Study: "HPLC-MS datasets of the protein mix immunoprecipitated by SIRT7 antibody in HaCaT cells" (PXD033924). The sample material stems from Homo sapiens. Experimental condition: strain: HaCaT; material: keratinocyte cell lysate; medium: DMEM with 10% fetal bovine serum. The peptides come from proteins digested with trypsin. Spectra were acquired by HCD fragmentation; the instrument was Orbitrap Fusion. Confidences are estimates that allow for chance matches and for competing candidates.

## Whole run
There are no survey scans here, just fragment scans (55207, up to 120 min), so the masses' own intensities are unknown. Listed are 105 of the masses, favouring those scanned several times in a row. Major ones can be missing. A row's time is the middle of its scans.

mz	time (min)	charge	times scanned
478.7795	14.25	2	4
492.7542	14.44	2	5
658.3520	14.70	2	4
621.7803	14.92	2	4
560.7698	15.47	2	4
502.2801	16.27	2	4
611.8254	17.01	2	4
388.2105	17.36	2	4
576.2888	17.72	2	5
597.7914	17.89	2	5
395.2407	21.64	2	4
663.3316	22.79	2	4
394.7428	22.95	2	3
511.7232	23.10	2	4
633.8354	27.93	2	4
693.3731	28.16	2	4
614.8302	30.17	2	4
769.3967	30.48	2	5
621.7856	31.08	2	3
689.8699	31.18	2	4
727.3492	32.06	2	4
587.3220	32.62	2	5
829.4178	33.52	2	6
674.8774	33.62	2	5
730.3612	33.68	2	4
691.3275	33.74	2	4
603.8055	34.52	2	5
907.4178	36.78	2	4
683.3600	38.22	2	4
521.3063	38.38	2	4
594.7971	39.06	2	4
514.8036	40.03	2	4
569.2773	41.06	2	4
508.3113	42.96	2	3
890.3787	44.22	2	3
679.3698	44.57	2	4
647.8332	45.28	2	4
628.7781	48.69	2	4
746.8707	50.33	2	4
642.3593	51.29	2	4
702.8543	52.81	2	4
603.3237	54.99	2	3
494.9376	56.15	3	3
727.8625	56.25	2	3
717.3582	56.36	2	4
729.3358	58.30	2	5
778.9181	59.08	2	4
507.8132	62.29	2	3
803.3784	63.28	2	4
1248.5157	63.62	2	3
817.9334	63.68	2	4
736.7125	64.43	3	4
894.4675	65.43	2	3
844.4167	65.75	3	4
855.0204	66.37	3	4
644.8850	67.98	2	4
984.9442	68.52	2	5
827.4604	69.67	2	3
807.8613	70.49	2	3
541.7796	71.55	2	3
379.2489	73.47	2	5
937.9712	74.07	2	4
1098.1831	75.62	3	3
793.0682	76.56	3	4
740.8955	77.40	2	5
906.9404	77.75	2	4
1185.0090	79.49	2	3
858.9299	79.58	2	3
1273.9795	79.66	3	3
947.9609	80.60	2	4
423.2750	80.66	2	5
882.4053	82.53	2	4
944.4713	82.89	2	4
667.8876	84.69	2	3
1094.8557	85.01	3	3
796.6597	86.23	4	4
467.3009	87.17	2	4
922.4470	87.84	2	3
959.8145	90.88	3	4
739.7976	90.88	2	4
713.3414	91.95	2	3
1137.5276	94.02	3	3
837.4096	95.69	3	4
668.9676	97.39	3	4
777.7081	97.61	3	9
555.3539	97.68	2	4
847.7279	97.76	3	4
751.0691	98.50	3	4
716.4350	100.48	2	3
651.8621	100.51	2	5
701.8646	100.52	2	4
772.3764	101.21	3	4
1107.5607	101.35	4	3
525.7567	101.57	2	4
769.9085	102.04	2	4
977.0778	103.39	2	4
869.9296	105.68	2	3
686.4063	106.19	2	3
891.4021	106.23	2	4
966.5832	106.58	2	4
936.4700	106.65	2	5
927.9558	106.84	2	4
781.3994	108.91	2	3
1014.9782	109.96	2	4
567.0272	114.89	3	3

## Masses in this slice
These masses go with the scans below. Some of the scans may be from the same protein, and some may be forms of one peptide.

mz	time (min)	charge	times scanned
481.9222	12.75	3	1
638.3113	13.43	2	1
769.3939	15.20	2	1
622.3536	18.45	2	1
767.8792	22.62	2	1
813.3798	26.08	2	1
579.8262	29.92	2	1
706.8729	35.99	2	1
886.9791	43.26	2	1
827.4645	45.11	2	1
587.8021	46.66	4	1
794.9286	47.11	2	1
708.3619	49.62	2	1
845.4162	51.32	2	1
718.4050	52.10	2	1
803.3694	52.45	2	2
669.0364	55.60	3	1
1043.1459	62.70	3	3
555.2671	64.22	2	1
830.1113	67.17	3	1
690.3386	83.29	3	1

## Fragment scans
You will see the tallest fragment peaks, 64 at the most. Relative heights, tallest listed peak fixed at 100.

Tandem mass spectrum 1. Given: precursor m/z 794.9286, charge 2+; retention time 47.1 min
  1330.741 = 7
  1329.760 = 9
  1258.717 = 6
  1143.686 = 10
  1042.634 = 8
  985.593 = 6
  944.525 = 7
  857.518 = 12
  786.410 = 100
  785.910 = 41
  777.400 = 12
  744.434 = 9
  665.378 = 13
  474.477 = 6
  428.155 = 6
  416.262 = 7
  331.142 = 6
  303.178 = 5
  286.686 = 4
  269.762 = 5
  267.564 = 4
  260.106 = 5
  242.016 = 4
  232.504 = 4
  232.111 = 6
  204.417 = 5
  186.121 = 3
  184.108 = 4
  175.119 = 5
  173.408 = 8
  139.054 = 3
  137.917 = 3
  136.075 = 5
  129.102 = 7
Plausible peptides:
1) QMADTGKLNTLLQR (confidence 0.99)
What each peak is:
y1+ 175.119
a2+ 232.111
b2+ 260.106
y2+ 303.178
b3+ 331.142
y3+ 416.262
b4-H2O+ 428.155
y12++ 665.378
y6+ 744.434
precursor-NH3++ 786.410
y7+ 857.518
y9+ 1042.634
y10+ 1143.686
y11+ 1258.717
y12+ 1329.760

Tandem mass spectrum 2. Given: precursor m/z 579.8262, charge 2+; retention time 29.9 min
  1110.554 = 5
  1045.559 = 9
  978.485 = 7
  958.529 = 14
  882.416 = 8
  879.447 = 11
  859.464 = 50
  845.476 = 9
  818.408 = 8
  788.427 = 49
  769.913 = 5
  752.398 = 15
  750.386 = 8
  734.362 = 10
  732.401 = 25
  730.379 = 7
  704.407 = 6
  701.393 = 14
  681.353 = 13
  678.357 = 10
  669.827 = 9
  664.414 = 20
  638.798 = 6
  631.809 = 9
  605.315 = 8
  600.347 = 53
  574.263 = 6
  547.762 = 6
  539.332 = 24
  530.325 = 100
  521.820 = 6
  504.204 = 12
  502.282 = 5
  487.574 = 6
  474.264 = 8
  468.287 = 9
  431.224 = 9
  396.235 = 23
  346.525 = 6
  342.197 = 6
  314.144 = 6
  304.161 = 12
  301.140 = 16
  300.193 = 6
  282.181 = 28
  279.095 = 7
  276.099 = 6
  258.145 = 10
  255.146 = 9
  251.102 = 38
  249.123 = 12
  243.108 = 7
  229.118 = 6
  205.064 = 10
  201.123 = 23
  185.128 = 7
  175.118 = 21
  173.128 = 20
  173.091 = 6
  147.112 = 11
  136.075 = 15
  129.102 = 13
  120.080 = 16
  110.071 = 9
Plausible peptides:
1) LSVASTPISQR (confidence 0.99)
What each peak is:
a2+ 173.128
y1+ 175.118
b2+ 201.123
internal-SVA 258.145
b3-H2O+ 282.181
b3+ 300.193
y6-H2O++ 342.197
y5+ 600.347
y6+ 701.393
y7+ 788.427
y8+ 859.464
y9+ 958.529
y10+ 1045.559
Probably mixed in: M[+15.9949]GAGM[+15.9949]GFGLER, charge 2, m/z 579.26; its peaks: b2+ 205.064, b3+ 276.099, y2+ 304.161, y4+ 474.264, y6+ 678.357, y8+ 882.416

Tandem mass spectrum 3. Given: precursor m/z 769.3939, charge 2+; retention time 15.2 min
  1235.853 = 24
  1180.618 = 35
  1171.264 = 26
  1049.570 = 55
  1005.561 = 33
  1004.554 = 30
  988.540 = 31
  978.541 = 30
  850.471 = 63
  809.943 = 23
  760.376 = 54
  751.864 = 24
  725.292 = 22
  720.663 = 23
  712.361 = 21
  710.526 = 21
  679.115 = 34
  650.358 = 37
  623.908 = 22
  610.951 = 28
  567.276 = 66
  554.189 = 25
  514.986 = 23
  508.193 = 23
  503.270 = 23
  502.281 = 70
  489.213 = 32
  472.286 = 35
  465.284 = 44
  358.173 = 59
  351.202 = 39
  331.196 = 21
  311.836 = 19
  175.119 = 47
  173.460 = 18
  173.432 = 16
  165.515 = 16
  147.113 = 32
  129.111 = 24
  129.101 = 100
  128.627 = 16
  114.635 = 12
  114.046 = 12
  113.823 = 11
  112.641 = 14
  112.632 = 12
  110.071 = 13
Plausible peptides:
1) GGKDMAQSIYRPSK (confidence 0.99)
What each peak is:
y1-H2O+ 129.101
y1+ 147.113
y3+ 331.196
b4+ 358.173
b5+ 489.213
y5+ 650.358
y12++ 712.361
precursor-H2O++ 760.376
y7+ 850.471
y8+ 978.541
y9+ 1049.570
y10+ 1180.618

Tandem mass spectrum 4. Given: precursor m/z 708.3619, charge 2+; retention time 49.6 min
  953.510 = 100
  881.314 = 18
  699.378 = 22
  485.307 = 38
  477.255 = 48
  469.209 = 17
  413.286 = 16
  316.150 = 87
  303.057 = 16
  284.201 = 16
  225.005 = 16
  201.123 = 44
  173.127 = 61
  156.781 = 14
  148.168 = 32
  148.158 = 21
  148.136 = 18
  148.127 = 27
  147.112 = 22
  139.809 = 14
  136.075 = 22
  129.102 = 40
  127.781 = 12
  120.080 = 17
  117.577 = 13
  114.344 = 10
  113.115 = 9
Plausible peptides:
1) SLDFPQNEPQIK (confidence 0.90)
What each peak is:
immonium F 120.080
y1-H2O+ 129.102
y1+ 147.112
a2+ 173.127
b2+ 201.123
b3+ 316.150
y8++ 477.255
y4+ 485.307
y8+ 953.510

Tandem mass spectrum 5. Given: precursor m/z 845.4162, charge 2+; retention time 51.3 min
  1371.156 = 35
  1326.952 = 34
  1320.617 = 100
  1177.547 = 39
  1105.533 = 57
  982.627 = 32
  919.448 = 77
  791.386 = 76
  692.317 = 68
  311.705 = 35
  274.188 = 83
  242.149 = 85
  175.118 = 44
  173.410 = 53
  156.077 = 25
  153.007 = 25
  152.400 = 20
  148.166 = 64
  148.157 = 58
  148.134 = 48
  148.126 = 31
Plausible peptides:
1) GALQGSAWQVSSEDVR (confidence 0.99)
What each peak is:
y1+ 175.118
b3+ 242.149
y2+ 274.188
y6+ 692.317
y7+ 791.386
y8+ 919.448
y9+ 1105.533
y12+ 1320.617

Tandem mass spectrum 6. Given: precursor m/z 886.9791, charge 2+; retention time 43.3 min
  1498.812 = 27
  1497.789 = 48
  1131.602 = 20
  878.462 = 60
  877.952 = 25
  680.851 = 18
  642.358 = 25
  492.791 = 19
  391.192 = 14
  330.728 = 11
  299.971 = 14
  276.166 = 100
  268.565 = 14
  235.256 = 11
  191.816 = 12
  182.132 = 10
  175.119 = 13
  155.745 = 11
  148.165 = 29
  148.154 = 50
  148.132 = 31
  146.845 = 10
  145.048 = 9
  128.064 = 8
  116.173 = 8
Plausible peptides:
1) RKEIDLLLGQTDDTR (confidence 0.90)
What each peak is:
y1+ 175.119
y2+ 276.166
y3+ 391.192
b5+ 642.358
precursor-NH3++ 878.462
y10+ 1131.602
b13+ 1497.789

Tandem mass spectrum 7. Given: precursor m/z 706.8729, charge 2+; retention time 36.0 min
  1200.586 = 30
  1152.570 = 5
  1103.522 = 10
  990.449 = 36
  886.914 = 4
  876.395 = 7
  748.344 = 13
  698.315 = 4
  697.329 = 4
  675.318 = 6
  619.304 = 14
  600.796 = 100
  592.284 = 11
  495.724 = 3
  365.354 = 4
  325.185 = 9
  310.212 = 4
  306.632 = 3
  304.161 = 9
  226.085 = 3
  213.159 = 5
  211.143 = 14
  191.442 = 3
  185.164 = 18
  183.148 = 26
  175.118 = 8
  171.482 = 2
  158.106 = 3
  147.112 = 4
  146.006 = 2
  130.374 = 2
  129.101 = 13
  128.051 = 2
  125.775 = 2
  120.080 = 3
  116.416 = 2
Plausible peptides:
1) LVPLNQESVEER (confidence 0.99)
What each peak is:
y1+ 175.118
internal-PL-CO 183.148
a2+ 185.164
internal-PL 211.143
b2+ 213.159
y2+ 304.161
b3+ 310.212
internal-PLN 325.185
y8++ 495.724
y10-NH3++ 592.284
y10++ 600.796
y5+ 619.304
y6+ 748.344
y7+ 876.395
y8+ 990.449
y9+ 1103.522
y10+ 1200.586

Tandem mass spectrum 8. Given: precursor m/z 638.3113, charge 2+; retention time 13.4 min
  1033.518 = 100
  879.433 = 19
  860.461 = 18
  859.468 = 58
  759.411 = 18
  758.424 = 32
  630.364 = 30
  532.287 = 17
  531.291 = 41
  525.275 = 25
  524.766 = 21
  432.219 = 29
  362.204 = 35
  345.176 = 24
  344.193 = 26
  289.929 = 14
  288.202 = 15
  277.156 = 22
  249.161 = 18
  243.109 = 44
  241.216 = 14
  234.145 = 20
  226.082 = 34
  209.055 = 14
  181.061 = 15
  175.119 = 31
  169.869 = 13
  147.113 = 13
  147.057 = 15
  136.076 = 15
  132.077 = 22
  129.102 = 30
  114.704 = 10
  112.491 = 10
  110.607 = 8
Plausible peptides:
1) NQC[+71.0371]TQVVQER (confidence 0.90)
What each peak is:
y1+ 175.119
b2-NH3+ 226.082
b2+ 243.109
y3+ 432.219
y4+ 531.291
y5+ 630.364
y6+ 758.424
y7+ 859.468
y8+ 1033.518

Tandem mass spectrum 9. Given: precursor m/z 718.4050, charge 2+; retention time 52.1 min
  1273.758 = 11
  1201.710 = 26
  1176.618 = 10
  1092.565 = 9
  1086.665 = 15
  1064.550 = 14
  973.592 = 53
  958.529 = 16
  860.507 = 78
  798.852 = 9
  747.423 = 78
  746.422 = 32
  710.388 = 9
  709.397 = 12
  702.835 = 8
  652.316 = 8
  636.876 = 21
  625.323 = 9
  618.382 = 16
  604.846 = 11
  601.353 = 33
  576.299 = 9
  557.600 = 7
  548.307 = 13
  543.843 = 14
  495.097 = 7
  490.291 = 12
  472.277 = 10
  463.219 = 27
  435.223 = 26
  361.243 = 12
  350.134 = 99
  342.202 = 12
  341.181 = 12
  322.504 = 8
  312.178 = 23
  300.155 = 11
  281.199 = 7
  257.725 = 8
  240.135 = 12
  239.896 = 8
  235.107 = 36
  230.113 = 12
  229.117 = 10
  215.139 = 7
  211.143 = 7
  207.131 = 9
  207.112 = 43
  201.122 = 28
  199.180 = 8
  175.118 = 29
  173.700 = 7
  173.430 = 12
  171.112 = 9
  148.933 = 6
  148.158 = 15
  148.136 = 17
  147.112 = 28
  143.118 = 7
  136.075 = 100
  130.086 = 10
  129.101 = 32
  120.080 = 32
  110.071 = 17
Plausible peptides:
1) YADLLLEKETLK (confidence 0.99)
What each peak is:
y1-H2O+ 129.101
y1-NH3+ 130.086
immonium Y 136.075
y1+ 147.112
internal-DL-CO 201.122
a2+ 207.112
internal-TL 215.139
internal-DL 229.117
b2+ 235.107
internal-ADL 300.155
internal-DLL 342.202
b3+ 350.134
y3+ 361.243
a4+ 435.223
b4+ 463.219
y4-H2O+ 472.277
y4+ 490.291
y9++ 543.843
a5+ 548.307
b5+ 576.299
y10++ 601.353
y5+ 618.382
y11++ 636.876
precursor-H2O++ 709.397
y6+ 747.423
y7+ 860.507
y8+ 973.592
y9+ 1086.665
b10+ 1176.618
y10+ 1201.710

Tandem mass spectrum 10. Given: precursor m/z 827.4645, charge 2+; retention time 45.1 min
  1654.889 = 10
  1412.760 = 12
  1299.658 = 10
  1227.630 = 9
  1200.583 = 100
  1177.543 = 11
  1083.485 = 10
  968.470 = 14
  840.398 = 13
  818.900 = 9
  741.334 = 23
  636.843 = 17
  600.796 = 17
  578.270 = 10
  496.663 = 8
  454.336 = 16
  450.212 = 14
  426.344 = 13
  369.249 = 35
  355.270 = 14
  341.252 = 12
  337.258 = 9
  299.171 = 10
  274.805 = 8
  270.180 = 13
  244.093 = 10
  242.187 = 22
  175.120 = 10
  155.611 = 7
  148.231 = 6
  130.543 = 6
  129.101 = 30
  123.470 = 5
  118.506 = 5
Relative to scan 7, the neutral mass is about 241.18 Da heavier. The peaks in common include that scan's y1+, y10+ and y10++. Shifted by that mass: that scan's b2+ to 454.336 (b4+ here).
Plausible peptides:
1) LKLVPLNQESVEER (confidence 0.90)
What each peak is:
y1+ 175.120
b2+ 242.187
b3-H2O+ 337.258
internal-KLV 341.252
b3+ 355.270
a4+ 426.344
b4+ 454.336
y10++ 600.796
y10+ 1200.583
y11+ 1299.658
y12+ 1412.760

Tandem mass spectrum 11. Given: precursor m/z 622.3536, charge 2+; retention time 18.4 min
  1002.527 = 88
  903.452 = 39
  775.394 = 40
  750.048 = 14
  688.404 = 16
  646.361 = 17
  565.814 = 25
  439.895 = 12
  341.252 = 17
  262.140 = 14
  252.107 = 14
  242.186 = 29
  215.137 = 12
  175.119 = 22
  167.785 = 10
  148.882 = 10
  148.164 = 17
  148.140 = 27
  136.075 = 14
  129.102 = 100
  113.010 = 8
Plausible peptides:
1) LKVQEQELTR (confidence 0.99)
What each peak is:
y1+ 175.119
b2+ 242.186
b3+ 341.252
y9++ 565.814
y5+ 646.361
y6+ 775.394
y7+ 903.452
y8+ 1002.527

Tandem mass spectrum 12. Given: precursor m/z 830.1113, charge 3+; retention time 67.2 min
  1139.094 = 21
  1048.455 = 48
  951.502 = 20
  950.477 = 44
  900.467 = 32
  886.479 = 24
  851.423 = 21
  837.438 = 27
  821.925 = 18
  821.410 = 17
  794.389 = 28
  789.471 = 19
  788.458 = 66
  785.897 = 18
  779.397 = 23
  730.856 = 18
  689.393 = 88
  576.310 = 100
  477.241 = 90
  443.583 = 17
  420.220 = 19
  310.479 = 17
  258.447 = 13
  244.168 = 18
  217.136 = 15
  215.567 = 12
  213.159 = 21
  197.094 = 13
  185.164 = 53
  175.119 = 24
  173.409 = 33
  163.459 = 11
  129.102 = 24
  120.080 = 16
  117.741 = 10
Plausible peptides:
1) VLEDSDLKKSDIDEIVLVGGSTR (confidence 0.90)
What each peak is:
y1+ 175.119
a2+ 185.164
b2+ 213.159
y4+ 420.220
y5+ 477.241
y6+ 576.310
y7+ 689.393
y8+ 788.458
b14++ 794.389
b8+ 900.467

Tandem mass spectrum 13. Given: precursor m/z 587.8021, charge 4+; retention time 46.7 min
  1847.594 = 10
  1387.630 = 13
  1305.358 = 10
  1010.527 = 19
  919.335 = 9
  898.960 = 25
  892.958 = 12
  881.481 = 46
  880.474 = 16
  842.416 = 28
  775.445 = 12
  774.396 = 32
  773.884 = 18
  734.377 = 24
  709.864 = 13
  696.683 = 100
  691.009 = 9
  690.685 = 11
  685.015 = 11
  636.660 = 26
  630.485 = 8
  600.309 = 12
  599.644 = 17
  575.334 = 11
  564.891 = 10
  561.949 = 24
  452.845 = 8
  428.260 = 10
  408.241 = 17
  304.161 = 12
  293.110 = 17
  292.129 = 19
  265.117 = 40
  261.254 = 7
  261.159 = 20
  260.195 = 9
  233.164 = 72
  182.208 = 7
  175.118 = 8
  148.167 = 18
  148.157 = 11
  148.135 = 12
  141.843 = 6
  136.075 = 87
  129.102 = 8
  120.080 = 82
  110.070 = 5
Plausible peptides:
1) FLYQLHETEKEDLIREER (confidence 0.99)
What each peak is:
immonium H 110.070
immonium F 120.080
immonium Y 136.075
y1+ 175.118
a2+ 233.164
b2+ 261.159
internal-YQ 292.129
y2+ 304.161
y6++ 408.241
y13+++ 561.949
y14+++ 599.644
y16+++ 696.683
y17+++ 734.377
y12++ 773.884
y13++ 842.416
y14++ 898.960

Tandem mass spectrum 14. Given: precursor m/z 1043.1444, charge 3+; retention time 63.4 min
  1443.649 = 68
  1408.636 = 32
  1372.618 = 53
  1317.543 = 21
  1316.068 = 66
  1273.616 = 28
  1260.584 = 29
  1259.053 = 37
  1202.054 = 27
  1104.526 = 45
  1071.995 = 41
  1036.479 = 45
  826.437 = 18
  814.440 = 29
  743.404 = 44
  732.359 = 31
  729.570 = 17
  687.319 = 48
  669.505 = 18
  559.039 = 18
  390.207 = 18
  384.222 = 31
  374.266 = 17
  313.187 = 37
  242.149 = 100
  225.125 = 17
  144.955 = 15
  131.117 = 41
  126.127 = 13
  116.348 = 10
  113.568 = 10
Plausible peptides:
1) LQAALDDEEAGGRPAMEPGN[+0.9840]GSLDLGGDSAGR (confidence 0.40)
2) another sequence or form (confidence 0.60)
What each peak is:
b2-NH3+ 225.125
b2+ 242.149
b3+ 313.187
b4+ 384.222
y4+ 390.207
y15++ 687.319
y8+ 732.359
y22++ 1036.479
y23++ 1071.995
y12+ 1104.526
y27++ 1316.068
y28++ 1372.618
y30++ 1443.649

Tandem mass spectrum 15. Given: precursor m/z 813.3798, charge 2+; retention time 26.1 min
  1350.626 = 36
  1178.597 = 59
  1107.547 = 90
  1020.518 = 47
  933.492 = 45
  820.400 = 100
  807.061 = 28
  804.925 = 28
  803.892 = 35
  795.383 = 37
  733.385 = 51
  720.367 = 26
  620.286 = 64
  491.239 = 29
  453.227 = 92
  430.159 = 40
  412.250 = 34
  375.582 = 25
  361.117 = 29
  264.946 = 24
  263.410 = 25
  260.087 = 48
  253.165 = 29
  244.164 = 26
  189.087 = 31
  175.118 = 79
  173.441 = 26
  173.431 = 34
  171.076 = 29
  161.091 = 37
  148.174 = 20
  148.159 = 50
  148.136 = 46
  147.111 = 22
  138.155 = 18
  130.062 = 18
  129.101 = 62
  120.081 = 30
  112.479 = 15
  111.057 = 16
Plausible peptides:
1) TSSGDASSLSIEETNK (confidence 0.99)
What each peak is:
y1-H2O+ 129.101
y1+ 147.111
a2+ 161.091
b2-H2O+ 171.076
b2+ 189.087
internal-SGD 260.087
b5-H2O+ 430.159
y4+ 491.239
y5+ 620.286
y6+ 733.385
y7+ 820.400
y8+ 933.492
y9+ 1020.518
y10+ 1107.547
y11+ 1178.597
y13+ 1350.626

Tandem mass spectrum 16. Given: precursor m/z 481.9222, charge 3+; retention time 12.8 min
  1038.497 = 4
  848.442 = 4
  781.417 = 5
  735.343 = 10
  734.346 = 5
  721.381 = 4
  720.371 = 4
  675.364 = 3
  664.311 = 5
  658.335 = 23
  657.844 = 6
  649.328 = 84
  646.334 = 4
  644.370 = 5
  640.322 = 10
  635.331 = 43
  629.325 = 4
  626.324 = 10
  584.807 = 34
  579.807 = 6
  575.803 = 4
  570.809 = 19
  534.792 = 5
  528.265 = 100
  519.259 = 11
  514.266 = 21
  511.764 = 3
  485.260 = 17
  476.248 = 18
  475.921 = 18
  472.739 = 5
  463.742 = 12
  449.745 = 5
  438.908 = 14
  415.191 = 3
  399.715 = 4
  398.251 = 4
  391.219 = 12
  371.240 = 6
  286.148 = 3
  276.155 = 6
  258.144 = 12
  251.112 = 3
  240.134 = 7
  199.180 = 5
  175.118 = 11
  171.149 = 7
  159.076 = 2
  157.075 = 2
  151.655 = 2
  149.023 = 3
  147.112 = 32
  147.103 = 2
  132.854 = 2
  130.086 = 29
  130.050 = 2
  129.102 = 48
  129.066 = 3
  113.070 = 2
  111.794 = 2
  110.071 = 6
Plausible peptides:
1) ERENLRQEIEK (confidence 0.99)
What each peak is:
y1-H2O+ 129.102
y1-NH3+ 130.086
y1+ 147.112
y2-H2O+ 258.144
y2+ 276.155
b2+ 286.148
internal-LRQ 398.251
b6++ 399.715
b3+ 415.191
y10+++ 438.908
y7-NH3++ 449.745
b7++ 463.742
precursor-H2O+++ 475.921
precursor-NH3+++ 476.248
b8-H2O++ 519.259
b8++ 528.265
y9-H2O++ 570.809
b9-H2O++ 575.803
y9++ 579.807
b9++ 584.807
b10-H2O++ 640.322
y5+ 646.334
b10++ 649.328
b8-NH3+ 1038.497

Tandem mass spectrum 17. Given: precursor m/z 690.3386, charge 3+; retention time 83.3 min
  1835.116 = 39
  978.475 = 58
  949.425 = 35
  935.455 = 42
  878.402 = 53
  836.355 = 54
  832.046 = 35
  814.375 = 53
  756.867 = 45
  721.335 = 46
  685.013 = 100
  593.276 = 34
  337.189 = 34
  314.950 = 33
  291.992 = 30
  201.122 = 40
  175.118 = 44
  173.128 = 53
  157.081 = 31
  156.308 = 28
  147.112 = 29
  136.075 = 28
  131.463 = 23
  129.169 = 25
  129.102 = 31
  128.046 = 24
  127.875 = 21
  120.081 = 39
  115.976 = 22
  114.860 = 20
Plausible peptides: no confident match

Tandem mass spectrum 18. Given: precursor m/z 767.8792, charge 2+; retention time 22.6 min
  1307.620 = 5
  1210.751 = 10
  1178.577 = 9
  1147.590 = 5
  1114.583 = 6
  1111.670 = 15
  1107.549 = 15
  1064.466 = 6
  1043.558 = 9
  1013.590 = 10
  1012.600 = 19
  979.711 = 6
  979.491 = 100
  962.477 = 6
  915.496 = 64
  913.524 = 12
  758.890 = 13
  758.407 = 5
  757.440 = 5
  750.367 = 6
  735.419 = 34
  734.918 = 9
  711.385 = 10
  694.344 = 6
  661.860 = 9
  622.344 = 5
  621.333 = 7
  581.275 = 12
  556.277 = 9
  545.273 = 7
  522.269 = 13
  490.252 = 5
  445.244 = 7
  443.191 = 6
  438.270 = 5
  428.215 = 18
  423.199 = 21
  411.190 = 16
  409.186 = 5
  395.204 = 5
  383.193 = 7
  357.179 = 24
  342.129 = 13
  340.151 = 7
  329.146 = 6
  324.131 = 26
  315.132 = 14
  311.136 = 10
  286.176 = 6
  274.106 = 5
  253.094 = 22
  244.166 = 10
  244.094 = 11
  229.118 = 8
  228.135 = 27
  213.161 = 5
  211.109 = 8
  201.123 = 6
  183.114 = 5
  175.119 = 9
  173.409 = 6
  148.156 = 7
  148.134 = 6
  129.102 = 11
Plausible peptides:
1) LNEAQPSTIATSM[+15.9949]R (confidence 0.99)
What each peak is:
y1+ 175.119
b2-NH3+ 211.109
b2+ 228.135
internal-TIA 286.176
internal-EAQ-H2O 311.136
internal-NEA 315.132
internal-EAQ 329.146
b3-NH3+ 340.151
b3+ 357.179
y3+ 409.186
b4-NH3+ 411.190
b4+ 428.215
internal-NEAQ 443.191
y9++ 490.252
y10-H2O++ 545.273
b5+ 556.277
y5+ 581.275
precursor-H2O++ 758.890
y9-CH4SO+ 915.496
y9-NH3+ 962.477
y9+ 979.491
y10-CH4SO+ 1043.558
y10+ 1107.549
y11-CH4SO+ 1114.583
y11+ 1178.577
y12+ 1307.620

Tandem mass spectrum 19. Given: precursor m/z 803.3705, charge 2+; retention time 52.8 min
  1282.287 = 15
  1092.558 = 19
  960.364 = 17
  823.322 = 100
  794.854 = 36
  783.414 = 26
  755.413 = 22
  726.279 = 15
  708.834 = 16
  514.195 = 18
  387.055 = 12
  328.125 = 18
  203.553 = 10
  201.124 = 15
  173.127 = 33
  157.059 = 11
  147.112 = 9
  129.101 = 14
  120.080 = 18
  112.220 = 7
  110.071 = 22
Plausible peptides:
1) SLFGQLHPPDEGHGD (confidence 0.90)
What each peak is:
immonium H 110.071
immonium F 120.080
a2+ 173.127
b2+ 201.124
y3+ 328.125
y5+ 514.195
y7+ 726.279
b7+ 783.414
precursor-NH3++ 794.854
y8+ 823.322
y9+ 960.364
b10+ 1092.558

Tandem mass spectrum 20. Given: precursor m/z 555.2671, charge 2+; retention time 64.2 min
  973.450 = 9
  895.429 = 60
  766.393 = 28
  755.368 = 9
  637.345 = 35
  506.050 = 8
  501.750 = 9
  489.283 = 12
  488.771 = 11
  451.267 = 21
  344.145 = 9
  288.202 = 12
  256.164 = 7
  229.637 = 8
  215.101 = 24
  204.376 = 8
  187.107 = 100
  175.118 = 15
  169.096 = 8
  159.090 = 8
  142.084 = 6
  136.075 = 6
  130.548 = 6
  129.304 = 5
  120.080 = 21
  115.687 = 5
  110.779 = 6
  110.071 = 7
Plausible peptides:
1) DVEEWYIR (confidence 0.99)
What each peak is:
immonium Y 136.075
immonium W 159.090
y1+ 175.118
a2+ 187.107
b2+ 215.101
y2+ 288.202
b3+ 344.145
y3+ 451.267
y4+ 637.345
y5+ 766.393
y6+ 895.429

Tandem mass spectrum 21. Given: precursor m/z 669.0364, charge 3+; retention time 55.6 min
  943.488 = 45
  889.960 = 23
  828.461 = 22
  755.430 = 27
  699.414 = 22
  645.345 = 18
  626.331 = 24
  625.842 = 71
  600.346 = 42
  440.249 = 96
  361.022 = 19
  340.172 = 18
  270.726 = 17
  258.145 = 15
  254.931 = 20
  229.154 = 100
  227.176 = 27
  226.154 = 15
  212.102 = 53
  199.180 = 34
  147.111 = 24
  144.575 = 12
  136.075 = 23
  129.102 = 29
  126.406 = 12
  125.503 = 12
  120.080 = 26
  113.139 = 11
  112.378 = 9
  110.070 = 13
Plausible peptides:
1) LLSKEPSPPIDEVINTPR (confidence 0.90)
What each peak is:
a2+ 199.180
b2+ 227.176
y5+ 600.346
y11++ 625.842
b12-NH3++ 645.345
y6+ 699.414
b7+ 755.430
y7+ 828.461
y16++ 889.960
y8+ 943.488

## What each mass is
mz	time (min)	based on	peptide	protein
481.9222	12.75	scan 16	ERENLRQEIEK	DSP
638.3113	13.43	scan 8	NQC[+71.0371]TQVVQER	DSP
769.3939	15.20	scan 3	GGKDMAQSIYRPSK	SNW1
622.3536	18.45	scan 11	LKVQEQELTR	DSP
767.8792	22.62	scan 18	LNEAQPSTIATSM[+15.9949]R	EIF6
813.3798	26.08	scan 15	TSSGDASSLSIEETNK	SART1
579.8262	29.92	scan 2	LSVASTPISQR	NUSAP1
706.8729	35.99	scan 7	LVPLNQESVEER	NUP93
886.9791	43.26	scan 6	RKEIDLLLGQTDDTR	SNRNP200
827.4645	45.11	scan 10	LKLVPLNQESVEER	NUP93
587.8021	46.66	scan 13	FLYQLHETEKEDLIREER	SNRNP200
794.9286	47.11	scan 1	QMADTGKLNTLLQR	HNRNPU
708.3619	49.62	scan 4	SLDFPQNEPQIK	SRFBP1
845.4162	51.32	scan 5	GALQGSAWQVSSEDVR	LAS1L
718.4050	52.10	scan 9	YADLLLEKETLK	CDC5L
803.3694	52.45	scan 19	SLFGQLHPPDEGHGD	AATF
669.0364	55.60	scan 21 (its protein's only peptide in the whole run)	LLSKEPSPPIDEVINTPR	KPNA6 (rests on one peptide)
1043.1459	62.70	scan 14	LQAALDDEEAGGRPAMEPGN[+0.9840]GSLDLGGDSAGR (only a guess)	HNRNPU, if the peptide is right
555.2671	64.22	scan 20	DVEEWYIR	-
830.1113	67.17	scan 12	VLEDSDLKKSDIDEIVLVGGSTR	HSPA5
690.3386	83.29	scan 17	no label	-

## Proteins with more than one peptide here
- Scans 6 and 13: 2 peptides of U5 small nuclear ribonucleoprotein 200 kDa helicase (SNRNP200, O75643). These scans cover residues 154-168 and 359-376 of its 2136 residues.
- Scans 7 and 10: 2 peptides of Nuclear pore complex protein Nup93 (NUP93, Q8N1F7). These scans cover residues 717-730 of its 819 residues.
- Scans 8, 11 and 16: 3 peptides of Desmoplakin (DSP, P15924). These scans cover residues 1528-1537, 1776-1786 and 1803-1812 of its 2871 residues.